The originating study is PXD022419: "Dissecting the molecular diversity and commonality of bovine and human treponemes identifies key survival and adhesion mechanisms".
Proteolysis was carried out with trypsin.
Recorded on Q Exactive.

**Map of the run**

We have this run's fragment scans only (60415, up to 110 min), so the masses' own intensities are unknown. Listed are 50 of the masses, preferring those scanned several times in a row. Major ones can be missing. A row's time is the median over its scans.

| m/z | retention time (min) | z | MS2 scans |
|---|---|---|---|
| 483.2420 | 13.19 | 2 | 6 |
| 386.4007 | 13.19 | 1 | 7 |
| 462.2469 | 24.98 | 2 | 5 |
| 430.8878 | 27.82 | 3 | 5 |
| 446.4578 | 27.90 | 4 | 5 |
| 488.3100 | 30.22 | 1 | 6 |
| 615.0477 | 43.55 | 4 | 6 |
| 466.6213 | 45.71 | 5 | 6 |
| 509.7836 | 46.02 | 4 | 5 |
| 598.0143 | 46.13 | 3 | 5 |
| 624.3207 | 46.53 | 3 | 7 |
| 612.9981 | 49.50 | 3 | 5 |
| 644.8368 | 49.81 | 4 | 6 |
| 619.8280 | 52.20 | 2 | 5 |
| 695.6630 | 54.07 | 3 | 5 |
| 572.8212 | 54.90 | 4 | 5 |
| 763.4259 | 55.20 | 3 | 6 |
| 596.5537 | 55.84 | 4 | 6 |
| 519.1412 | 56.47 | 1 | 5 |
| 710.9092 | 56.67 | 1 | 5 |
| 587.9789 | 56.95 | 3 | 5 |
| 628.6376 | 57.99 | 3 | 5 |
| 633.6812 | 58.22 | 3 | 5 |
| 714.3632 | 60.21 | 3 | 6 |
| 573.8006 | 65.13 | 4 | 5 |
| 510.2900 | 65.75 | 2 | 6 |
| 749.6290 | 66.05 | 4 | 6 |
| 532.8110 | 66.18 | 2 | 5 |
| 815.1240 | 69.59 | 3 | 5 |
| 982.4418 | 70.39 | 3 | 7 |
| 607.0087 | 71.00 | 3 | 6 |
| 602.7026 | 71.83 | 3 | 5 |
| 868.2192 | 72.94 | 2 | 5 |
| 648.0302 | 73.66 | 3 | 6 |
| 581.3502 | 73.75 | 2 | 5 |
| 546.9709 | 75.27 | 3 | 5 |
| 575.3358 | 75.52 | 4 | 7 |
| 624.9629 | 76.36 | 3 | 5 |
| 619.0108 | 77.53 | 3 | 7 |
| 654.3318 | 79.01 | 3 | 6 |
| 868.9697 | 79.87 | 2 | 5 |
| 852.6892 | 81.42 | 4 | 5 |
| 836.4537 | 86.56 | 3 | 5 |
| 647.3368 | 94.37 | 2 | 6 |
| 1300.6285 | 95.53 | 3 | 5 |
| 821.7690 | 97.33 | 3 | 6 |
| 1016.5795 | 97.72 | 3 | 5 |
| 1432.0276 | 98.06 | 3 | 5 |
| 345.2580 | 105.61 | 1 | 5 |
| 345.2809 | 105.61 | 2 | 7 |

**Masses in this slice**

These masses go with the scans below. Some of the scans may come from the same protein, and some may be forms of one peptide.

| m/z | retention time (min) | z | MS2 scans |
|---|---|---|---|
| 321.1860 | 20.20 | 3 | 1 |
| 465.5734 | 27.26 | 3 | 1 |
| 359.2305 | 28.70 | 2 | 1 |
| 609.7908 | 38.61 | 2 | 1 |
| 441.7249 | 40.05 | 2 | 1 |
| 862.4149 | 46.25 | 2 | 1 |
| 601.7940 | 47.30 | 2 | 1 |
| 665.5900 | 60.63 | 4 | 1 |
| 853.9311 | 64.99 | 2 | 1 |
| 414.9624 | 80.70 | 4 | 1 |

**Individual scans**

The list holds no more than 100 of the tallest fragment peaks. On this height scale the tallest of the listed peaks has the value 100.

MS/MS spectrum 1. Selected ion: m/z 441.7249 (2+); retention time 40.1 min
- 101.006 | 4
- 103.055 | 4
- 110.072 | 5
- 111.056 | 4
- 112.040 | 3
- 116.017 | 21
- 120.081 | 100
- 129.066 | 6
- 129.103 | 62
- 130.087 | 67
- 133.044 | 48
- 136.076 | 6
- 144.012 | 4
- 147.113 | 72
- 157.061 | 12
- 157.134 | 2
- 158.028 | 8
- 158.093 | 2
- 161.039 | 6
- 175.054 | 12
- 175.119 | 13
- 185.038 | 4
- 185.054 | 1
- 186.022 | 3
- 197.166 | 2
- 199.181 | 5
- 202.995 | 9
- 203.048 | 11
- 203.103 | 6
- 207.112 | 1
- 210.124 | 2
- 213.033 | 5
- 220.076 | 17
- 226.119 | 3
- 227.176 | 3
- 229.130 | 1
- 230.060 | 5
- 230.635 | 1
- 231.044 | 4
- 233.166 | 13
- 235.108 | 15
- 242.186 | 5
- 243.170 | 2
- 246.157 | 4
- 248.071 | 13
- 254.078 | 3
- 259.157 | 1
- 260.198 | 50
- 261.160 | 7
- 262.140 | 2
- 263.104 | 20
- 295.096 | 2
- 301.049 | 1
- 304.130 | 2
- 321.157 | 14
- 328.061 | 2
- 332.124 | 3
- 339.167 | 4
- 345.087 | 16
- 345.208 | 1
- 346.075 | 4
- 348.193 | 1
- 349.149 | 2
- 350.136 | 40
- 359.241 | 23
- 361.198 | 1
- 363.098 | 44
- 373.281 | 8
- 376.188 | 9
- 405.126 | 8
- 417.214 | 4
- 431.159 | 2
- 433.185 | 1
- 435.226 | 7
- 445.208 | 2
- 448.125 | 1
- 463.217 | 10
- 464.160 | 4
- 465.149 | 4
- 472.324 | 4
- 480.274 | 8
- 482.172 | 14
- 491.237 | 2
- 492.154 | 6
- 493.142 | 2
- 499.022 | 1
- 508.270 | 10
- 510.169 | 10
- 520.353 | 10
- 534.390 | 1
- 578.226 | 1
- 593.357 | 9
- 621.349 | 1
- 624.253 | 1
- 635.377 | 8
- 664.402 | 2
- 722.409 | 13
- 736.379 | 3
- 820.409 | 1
Fragment assignments: {"147.113": "y1 +K", "260.198": "y2 +L", "373.281": "y3 +I", "520.353": "y4 +F", "635.377": "y5 +D", "722.409": "y6 +S", "248.071": "b2 +C[Carbamidomethyl]S", "363.098": "b3 +D", "510.169": "b4 +F", "129.103": "y1-H2O", "130.087": "y1-NH3", "242.186": "y2-H2O", "243.170": "y2-NH3", "230.060": "b2-H2O", "345.087": "b3-H2O", "492.154": "b4-H2O", "133.044": "a1", "220.076": "a2", "482.172": "a4", "199.181": "int. IL-CO", "227.176": "int. IL", "233.166": "int. FI-CO", "235.108": "int. DF-CO", "261.160": "int. FI", "263.104": "int. DF", "332.124": "int. SDF-H2O", "350.136": "int. SDF", "376.188": "int. DFI", "463.217": "int. SDFI", "120.081": "immonium F"}
Best candidate: C[Carbamidomethyl]SDFILK, probability 99%
Protein: Cytidylate kinase-like family protein (TPHV1_190048, A0A0B7GXU6, Treponema phagedenis)
Probably co-isolated: RFGFLDK, 2+, precursor 441.75. Ions: y2 262.140, b3 361.198, b4 508.270, b5 621.349, b6 736.379

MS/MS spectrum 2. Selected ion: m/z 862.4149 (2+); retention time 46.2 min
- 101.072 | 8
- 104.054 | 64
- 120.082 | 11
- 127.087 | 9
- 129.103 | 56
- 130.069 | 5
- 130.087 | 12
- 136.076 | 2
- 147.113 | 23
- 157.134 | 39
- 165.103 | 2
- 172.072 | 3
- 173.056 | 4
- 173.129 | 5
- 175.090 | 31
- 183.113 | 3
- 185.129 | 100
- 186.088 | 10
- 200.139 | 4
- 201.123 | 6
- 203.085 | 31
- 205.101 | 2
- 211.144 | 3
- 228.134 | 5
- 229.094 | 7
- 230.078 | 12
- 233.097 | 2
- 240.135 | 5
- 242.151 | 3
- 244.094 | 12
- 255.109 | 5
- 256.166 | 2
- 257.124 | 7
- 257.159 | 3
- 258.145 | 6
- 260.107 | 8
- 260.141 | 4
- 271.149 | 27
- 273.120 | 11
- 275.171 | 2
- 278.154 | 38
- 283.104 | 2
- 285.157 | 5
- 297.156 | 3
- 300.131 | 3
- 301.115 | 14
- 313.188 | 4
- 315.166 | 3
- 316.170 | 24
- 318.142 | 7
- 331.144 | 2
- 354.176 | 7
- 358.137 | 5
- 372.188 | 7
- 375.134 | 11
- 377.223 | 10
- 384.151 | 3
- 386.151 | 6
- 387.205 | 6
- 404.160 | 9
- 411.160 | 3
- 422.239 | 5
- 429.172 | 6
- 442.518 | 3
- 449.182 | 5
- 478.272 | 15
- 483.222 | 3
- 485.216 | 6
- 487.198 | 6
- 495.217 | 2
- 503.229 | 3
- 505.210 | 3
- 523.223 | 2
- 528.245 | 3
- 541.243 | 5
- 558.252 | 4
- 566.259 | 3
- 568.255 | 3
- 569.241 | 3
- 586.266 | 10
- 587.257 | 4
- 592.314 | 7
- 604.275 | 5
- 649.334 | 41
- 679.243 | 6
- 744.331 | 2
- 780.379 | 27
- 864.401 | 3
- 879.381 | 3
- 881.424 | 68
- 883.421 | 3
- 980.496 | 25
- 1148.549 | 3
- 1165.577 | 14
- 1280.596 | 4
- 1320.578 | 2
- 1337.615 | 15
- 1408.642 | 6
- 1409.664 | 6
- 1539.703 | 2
Fragment assignments: {"147.113": "y1 +K", "278.154": "y2 +M", "377.223": "y3 +V", "478.272": "y4 +T", "592.314": "y5 +N", "649.334": "y6 +G", "780.379": "y7 +M", "881.424": "y8 +T", "980.496": "y9 +V", "1165.577": "y11 +GQ", "1280.596": "y12 +D", "1337.615": "y13 +G", "1408.642": "y14 +A", "1539.703": "y15 +M", "185.129": "b2 +IA", "316.170": "b3 +M", "387.205": "b4 +A", "744.331": "b8", "129.103": "y1-H2O", "130.087": "y1-NH3", "260.141": "y2-H2O", "864.401": "y8-NH3", "1148.549": "y11-NH3", "1320.578": "y13-NH3", "541.243": "b6-H2O", "157.134": "a2", "172.072": "int. GN", "173.056": "int. GD", "173.129": "int. VT-CO", "175.090": "int. AM-CO", "183.113": "int. VT-H2O", "186.088": "int. GQ", "200.139": "int. QV-CO", "201.123": "int. VT", "203.085": "int. AM", "205.101": "int. TM-CO", "228.134": "int. QV", "230.078": "int. GDG", "233.097": "int. TM", "244.094": "int. AGD", "255.109": "int. GNT-H2O", "260.107": "int. MAG", "273.120": "int. GNT", "285.157": "int. GQV", "297.156": "int. NTV-H2O", "301.115": "int. DGQ", "315.166": "int. NTV", "331.144": "int. AMAG", "358.137": "int. GDGQ", "372.188": "int. GNTV", "375.134": "int. MAGD", "404.160": "int. TMGN", "101.072": "immonium Q", "104.054": "immonium M"}
Best candidate: IAMAGDGQVTMGNTVMK, probability 99%
Protein: ATP-dependent protease subunit HslV (hslV, A0A0B7GQE6, Treponema phagedenis)

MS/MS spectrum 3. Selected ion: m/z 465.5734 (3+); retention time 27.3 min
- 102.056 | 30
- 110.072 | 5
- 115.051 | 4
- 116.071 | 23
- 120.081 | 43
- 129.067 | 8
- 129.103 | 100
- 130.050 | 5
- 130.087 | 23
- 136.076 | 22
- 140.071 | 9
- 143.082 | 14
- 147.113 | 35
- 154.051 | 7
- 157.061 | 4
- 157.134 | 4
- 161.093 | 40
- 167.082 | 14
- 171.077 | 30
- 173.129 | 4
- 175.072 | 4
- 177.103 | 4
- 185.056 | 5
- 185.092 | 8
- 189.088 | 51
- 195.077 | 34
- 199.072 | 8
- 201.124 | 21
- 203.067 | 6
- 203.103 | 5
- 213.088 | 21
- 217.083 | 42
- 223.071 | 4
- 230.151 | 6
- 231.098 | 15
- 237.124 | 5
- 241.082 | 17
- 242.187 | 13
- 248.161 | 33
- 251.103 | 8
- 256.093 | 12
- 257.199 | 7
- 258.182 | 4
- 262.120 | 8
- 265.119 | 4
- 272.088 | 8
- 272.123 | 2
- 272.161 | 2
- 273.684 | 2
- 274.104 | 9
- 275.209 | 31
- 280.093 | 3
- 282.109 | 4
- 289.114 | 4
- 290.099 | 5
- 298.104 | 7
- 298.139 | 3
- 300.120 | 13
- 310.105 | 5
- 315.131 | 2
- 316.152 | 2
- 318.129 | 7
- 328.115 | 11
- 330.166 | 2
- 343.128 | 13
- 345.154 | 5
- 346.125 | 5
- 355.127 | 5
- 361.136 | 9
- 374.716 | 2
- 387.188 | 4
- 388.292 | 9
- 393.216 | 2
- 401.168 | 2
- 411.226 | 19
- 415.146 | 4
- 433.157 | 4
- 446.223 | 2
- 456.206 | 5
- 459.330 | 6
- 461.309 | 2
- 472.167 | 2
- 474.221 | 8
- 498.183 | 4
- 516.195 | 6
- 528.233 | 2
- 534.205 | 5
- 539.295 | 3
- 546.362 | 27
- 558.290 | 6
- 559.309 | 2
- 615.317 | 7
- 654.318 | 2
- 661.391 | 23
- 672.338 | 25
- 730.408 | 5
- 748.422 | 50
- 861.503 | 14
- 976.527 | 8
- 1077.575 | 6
Fragment assignments: {"147.113": "y1 +K", "275.209": "y2 +K", "388.292": "y3 +L", "459.330": "y4 +A", "546.362": "y5 +S", "273.684": "y5²⁺", "661.391": "y6 +D", "748.422": "y7 +S", "374.716": "y7²⁺", "861.503": "y8 +L", "976.527": "y9 +D", "1077.575": "y10 +T", "539.295": "y10²⁺", "189.088": "b2 +TS", "318.129": "b3 +E", "534.205": "b5 +TD", "129.103": "y1-H2O", "130.087": "y1-NH3", "257.199": "y2-H2O", "258.182": "y2-NH3", "730.408": "y7-H2O", "171.077": "b2-H2O", "300.120": "b3-H2O", "401.168": "b4-H2O", "516.195": "b5-H2O", "161.093": "a2", "256.093": "int. DSA-H2O", "272.088": "int. SDS-H2O", "272.161": "int. SAL", "274.104": "int. DSA", "290.099": "int. SDS", "298.139": "int. DLS-H2O", "316.152": "int. DLS", "328.115": "int. ETD-H2O", "330.166": "int. TDL", "346.125": "int. ETD", "361.136": "int. SDSA", "387.188": "int. DSAL", "433.157": "int. SETD", "102.056": "immonium E"}
Best candidate: TSETDLSDSALKK, probability 99%
Protein: Cytidylate kinase-like family protein (TPHV1_190048, A0A0B7GXU6, Treponema phagedenis)

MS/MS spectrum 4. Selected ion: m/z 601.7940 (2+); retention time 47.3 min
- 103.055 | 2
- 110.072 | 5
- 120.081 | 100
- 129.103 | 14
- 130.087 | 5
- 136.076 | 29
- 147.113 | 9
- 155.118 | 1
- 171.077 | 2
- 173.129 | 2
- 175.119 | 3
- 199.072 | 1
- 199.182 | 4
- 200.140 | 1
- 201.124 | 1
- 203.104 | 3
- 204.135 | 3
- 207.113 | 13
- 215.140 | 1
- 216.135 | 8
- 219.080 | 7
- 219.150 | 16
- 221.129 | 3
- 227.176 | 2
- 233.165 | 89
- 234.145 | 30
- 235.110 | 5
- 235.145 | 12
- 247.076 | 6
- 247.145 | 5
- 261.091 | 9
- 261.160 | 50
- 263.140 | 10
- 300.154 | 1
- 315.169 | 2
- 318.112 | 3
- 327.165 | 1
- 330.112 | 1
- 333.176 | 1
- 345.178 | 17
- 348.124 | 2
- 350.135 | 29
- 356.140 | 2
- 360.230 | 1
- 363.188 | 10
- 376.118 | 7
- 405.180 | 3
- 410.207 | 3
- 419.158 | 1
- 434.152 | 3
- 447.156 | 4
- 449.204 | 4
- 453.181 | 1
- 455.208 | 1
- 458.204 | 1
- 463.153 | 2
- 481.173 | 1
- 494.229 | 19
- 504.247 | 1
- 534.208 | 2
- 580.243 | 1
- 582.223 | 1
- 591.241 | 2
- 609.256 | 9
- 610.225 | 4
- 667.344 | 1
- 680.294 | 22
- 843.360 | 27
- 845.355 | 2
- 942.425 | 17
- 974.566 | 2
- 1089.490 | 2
Fragment assignments: {"147.113": "y1 +K", "234.145": "y2 +S", "363.188": "y3 +E", "494.229": "y4 +M", "609.256": "y5 +D", "680.294": "y6 +A", "843.360": "y7 +Y", "942.425": "y8 +V", "1089.490": "y9 +F", "261.160": "b2 +IF", "360.230": "b3 +V", "129.103": "y1-H2O", "130.087": "y1-NH3", "216.135": "y2-H2O", "345.178": "y3-H2O", "591.241": "y5-H2O", "233.165": "a2", "207.113": "int. YA-CO", "219.080": "int. DM-CO", "219.150": "int. FV-CO", "235.110": "int. YA", "235.145": "int. VY-CO", "247.076": "int. DM", "247.145": "int. FV", "261.091": "int. ME", "263.140": "int. VY", "318.112": "int. ADM", "330.112": "int. MES-H2O", "348.124": "int. MES", "350.135": "int. YAD", "376.118": "int. DME", "410.207": "int. FVY", "447.156": "int. ADME", "449.204": "int. VYAD", "463.153": "int. DMES", "481.173": "int. YADM", "120.081": "immonium F", "136.076": "immonium Y"}
Best candidate: IFVYADMESK, probability 99%
Protein: Cytidylate kinase-like family protein (TPHV1_190048, A0A0B7GXU6, Treponema phagedenis)

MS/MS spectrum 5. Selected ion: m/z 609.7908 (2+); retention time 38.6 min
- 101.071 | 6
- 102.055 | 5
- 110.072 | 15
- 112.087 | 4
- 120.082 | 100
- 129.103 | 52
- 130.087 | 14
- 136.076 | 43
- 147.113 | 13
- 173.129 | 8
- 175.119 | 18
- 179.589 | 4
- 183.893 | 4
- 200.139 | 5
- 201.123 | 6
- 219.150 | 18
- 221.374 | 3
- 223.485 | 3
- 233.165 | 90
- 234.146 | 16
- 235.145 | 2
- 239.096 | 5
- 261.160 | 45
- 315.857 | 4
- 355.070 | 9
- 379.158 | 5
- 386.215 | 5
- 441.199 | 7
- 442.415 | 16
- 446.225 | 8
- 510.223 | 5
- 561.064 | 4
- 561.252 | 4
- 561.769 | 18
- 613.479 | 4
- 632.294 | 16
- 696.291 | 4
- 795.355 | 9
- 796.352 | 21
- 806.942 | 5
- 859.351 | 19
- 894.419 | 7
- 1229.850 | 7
Relative to scan 4, the neutral mass is about 15.99 Da heavier. Recurring here: that scan's b2, y1 and y2. Shifted by that mass: scan 4's y4 to 510.223, y6 to 696.291, y7 to 859.351.
Fragment assignments: {"147.113": "y1 +K", "234.146": "y2 +S", "510.223": "y4 +M[Oxidation]E", "696.291": "y6 +AD", "859.351": "y7 +Y", "261.160": "b2 +IF", "129.103": "y1-H2O", "130.087": "y1-NH3", "446.225": "y4-CH4SO", "561.252": "y5-CH4SO", "795.355": "y7-CH4SO", "894.419": "y8-CH4SO", "233.165": "a2", "102.055": "immonium E", "120.082": "immonium F", "136.076": "immonium Y"}
Best candidate: IFVYADM[Oxidation]ESK, probability 99%
Protein: Cytidylate kinase-like family protein (TPHV1_190048, A0A0B7GXU6, Treponema phagedenis)

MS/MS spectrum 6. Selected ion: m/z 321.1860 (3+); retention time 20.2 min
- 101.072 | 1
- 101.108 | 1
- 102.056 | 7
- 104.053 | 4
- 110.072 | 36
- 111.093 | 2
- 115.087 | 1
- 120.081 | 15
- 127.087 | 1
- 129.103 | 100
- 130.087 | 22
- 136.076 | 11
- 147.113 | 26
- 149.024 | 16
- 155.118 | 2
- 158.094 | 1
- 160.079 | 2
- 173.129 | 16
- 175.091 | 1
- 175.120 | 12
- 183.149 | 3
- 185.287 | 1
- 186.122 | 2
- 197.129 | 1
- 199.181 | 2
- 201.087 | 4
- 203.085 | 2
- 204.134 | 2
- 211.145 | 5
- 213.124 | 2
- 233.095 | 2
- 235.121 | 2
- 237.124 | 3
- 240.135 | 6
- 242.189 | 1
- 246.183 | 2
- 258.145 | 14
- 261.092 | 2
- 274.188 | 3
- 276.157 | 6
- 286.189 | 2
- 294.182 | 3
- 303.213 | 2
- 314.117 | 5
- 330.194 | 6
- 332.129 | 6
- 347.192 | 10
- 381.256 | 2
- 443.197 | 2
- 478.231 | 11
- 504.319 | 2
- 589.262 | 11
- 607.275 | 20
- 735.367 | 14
Fragment assignments: {"147.113": "y1 +K", "276.157": "y2 +E", "347.192": "y3 +A", "478.231": "y4 +M", "607.275": "y5 +E", "735.367": "y6 +K", "129.103": "y1-H2O", "130.087": "y1-NH3", "258.145": "y2-H2O", "589.262": "y5-H2O", "199.181": "a2", "314.117": "int. EMA-H2O", "332.129": "int. EMA", "101.108": "immonium K", "102.056": "immonium E", "104.053": "immonium M"}
Best candidate: IIKEMAEK, probability 99%
Protein: Cytidylate kinase-like family protein (TPHV1_190048, A0A0B7GXU6, Treponema phagedenis)

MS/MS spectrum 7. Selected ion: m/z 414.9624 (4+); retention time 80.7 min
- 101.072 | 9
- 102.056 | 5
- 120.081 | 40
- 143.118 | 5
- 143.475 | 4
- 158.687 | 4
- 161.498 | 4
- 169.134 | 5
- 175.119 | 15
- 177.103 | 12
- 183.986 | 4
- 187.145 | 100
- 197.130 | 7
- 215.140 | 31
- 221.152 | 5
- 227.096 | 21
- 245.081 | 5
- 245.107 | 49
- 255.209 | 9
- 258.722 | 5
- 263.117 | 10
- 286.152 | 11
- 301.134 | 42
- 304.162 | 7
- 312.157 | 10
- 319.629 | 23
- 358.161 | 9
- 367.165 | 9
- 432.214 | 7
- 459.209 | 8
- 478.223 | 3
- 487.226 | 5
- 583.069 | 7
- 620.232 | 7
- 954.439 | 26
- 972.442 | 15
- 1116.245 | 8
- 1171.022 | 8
Fragment assignments: none
Best candidate: none found

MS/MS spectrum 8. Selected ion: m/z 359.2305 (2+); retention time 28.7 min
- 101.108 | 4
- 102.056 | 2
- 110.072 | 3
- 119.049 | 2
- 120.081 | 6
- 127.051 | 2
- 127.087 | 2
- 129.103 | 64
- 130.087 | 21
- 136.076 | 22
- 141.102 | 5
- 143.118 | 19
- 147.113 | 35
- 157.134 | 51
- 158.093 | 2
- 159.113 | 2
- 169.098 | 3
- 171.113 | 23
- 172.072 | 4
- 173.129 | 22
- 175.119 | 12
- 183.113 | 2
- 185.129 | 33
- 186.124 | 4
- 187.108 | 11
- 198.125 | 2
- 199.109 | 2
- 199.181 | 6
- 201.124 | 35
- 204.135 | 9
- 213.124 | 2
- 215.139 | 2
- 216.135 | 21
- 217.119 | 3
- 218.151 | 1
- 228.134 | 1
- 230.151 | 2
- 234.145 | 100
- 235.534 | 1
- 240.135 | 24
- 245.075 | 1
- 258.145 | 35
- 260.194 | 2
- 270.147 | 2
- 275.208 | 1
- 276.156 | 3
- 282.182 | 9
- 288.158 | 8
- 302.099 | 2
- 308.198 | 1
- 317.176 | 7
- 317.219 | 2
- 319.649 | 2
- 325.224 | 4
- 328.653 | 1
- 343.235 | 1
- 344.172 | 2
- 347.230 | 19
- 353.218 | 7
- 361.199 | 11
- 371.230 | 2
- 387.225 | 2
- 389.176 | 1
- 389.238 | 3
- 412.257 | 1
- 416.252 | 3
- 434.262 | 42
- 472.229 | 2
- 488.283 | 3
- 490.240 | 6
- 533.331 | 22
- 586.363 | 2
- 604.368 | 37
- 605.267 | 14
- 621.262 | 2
Fragment assignments: {"147.113": "y1 +K", "234.145": "y2 +S", "347.230": "y3 +I", "434.262": "y4 +S", "533.331": "y5 +V", "604.368": "y6 +A", "185.129": "b2 +IA", "371.230": "b4 +VS", "129.103": "y1-H2O", "130.087": "y1-NH3", "216.135": "y2-H2O", "217.119": "y2-NH3", "416.252": "y4-H2O", "586.363": "y6-H2O", "353.218": "b4-H2O", "157.134": "a2", "343.235": "a4", "143.118": "int. AV-CO", "159.113": "int. VS-CO", "169.098": "int. VS-H2O", "171.113": "int. AV", "173.129": "int. SI-CO", "183.113": "int. SI-H2O", "187.108": "int. VS", "201.124": "int. SI", "240.135": "int. AVS-H2O", "258.145": "int. AVS", "270.147": "int. SIS-H2O", "288.158": "int. SIS", "387.225": "int. VSIS", "101.108": "immonium K"}
Best candidate: IAVSISK, probability 99%
Protein: Cytidylate kinase-like family protein (TPHV1_190048, A0A0B7GXU6, Treponema phagedenis)

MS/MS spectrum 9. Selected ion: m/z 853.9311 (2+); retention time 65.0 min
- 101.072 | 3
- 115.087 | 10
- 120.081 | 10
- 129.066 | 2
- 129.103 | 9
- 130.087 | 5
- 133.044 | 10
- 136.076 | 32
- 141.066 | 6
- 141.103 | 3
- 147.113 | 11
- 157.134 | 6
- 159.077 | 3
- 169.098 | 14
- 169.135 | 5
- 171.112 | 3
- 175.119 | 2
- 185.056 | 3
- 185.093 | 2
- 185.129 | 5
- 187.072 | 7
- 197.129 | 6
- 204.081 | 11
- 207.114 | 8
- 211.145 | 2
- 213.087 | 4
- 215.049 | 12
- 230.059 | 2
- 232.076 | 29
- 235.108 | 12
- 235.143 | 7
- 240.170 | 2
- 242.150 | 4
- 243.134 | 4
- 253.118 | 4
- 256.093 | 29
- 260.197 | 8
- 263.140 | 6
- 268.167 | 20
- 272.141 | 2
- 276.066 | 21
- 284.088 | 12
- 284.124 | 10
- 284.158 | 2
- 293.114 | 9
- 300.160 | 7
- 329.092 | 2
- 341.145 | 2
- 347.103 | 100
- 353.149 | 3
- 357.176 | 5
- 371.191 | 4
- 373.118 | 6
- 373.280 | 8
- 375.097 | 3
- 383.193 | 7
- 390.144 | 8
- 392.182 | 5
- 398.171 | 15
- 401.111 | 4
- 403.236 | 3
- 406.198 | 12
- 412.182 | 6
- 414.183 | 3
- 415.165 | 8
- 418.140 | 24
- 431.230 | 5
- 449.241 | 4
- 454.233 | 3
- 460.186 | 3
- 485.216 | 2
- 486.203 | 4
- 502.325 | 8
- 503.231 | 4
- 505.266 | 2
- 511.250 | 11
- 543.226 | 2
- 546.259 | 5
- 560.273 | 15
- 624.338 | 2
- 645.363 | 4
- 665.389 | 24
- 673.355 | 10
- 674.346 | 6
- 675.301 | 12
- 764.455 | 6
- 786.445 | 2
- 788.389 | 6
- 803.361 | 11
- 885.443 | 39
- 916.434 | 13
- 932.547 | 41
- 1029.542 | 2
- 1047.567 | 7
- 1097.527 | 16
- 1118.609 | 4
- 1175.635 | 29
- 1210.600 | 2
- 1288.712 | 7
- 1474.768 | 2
Fragment assignments: {"175.119": "y1 +R", "546.259": "y4 +EQN", "675.301": "y5 +E", "788.389": "y6 +L", "885.443": "y7 +P", "1097.527": "y9 +PD", "1210.600": "y10 +L", "235.108": "b2 +SF", "398.171": "b3 +Y", "207.114": "a2", "101.072": "immonium Q", "120.081": "immonium F", "136.076": "immonium Y"}
Best candidate: SFYVLPDPLEEQNR, probability 90%
Protein: Cytidylate kinase-like family protein (TPHV1_190048, A0A0B7GXU6, Treponema phagedenis)
Probably co-isolated: AC[Carbamidomethyl]DALGADPAVYELLK, 2+, precursor 853.43. Ions: y1 147.113, b2 232.076, y2 260.197, b3 347.103, y3 373.280, b4 418.140, y4 502.325, y5 665.389, y6 764.455, y8 932.547, y9 1047.567, y10 1118.609, y11 1175.635, y12 1288.712

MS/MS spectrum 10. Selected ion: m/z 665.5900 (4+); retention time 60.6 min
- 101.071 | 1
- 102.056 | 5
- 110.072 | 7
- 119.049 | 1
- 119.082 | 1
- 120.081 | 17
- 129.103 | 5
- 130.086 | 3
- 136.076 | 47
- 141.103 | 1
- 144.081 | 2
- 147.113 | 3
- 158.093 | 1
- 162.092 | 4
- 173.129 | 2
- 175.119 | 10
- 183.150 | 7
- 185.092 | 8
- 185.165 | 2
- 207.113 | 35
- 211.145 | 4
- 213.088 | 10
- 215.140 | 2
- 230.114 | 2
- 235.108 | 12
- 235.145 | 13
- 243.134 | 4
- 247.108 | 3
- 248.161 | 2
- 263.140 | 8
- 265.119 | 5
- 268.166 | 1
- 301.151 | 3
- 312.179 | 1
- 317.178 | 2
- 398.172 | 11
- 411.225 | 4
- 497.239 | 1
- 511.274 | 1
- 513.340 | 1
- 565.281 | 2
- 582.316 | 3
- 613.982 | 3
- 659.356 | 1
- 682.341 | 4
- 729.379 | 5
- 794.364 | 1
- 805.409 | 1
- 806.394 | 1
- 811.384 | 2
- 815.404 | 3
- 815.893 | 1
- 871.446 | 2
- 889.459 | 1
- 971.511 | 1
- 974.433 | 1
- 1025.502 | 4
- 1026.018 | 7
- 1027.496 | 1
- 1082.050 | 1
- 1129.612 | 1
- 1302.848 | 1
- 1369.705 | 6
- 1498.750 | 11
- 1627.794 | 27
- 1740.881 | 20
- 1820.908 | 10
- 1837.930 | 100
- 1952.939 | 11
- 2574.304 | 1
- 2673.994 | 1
Against scan 9, this peptide measures about 952.48 Da heavier. Shared peaks include that scan's b2, b3 and y1. Shifted by that mass: that scan's y4 to 1498.750 (y12 here), y5 to 1627.794 (y13 here), y6 to 1740.881 (y14 here), y7 to 1837.930 (y15 here).
Fragment assignments: {"175.119": "y1 +R", "312.179": "y2 +H", "511.274": "y4 +AQ", "582.316": "y5 +A", "729.379": "y6 +F", "971.511": "y8 +EI", "1369.705": "y11 +QNR", "1498.750": "y12 +E", "1627.794": "y13 +E", "1740.881": "y14 +L", "1837.930": "y15 +P", "1952.939": "y16 +D", "1025.502": "y17²⁺ +P", "1082.050": "y18²⁺ +L", "235.108": "b2 +SF", "398.172": "b3 +Y", "497.239": "b4 +V", "158.093": "y1-NH3", "565.281": "y5-NH3", "1820.908": "y15-NH3", "207.113": "a2", "183.150": "int. LP-CO", "185.092": "int. PD-CO", "211.145": "int. LP", "213.088": "int. PD", "215.140": "int. LE-CO", "235.145": "int. YV-CO", "243.134": "int. LE", "263.140": "int. YV", "101.071": "immonium Q", "102.056": "immonium E", "110.072": "immonium H", "120.081": "immonium F", "136.076": "immonium Y"}
Best candidate: SFYVLPDPLEEQNREIFAAQHR, probability 99%
Protein: Cytidylate kinase-like family protein (TPHV1_190048, A0A0B7GXU6, Treponema phagedenis)
Probably co-isolated: TQAITYVLEYEDGVYTK, 3+, precursor 665.00. Ions: y1 147.113, b2 230.114, y2 248.161, b3 301.151, y3 411.225, y6 682.341, y7 811.384

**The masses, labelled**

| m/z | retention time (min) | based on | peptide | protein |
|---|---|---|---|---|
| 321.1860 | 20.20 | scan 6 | IIKEMAEK | Cytidylate kinase-like family protein (A0A0B7GXU6) |
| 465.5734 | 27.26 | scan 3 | TSETDLSDSALKK | Cytidylate kinase-like family protein (A0A0B7GXU6) |
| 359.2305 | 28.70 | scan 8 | IAVSISK | Cytidylate kinase-like family protein (A0A0B7GXU6) |
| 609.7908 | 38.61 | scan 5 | IFVYADM[Oxidation]ESK | Cytidylate kinase-like family protein (A0A0B7GXU6) |
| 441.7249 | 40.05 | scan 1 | C[Carbamidomethyl]SDFILK | Cytidylate kinase-like family protein (A0A0B7GXU6) |
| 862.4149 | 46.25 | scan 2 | IAMAGDGQVTMGNTVMK | hslV |
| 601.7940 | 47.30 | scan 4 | IFVYADMESK | Cytidylate kinase-like family protein (A0A0B7GXU6) |
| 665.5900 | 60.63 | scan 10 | SFYVLPDPLEEQNREIFAAQHR | Cytidylate kinase-like family protein (A0A0B7GXU6) |
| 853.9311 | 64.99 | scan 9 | SFYVLPDPLEEQNR | Cytidylate kinase-like family protein (A0A0B7GXU6) |
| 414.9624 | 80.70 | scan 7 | no label | - |

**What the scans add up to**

- Scans 1, 3, 4, 5, 6, 8, 9 and 10: 7 peptides of Cytidylate kinase-like family protein (TPHV1_190048, A0A0B7GXU6, Treponema phagedenis). These scans cover residues 95-124, 133-139, 146-155, 163-175 and 216-222 of its 224 residues.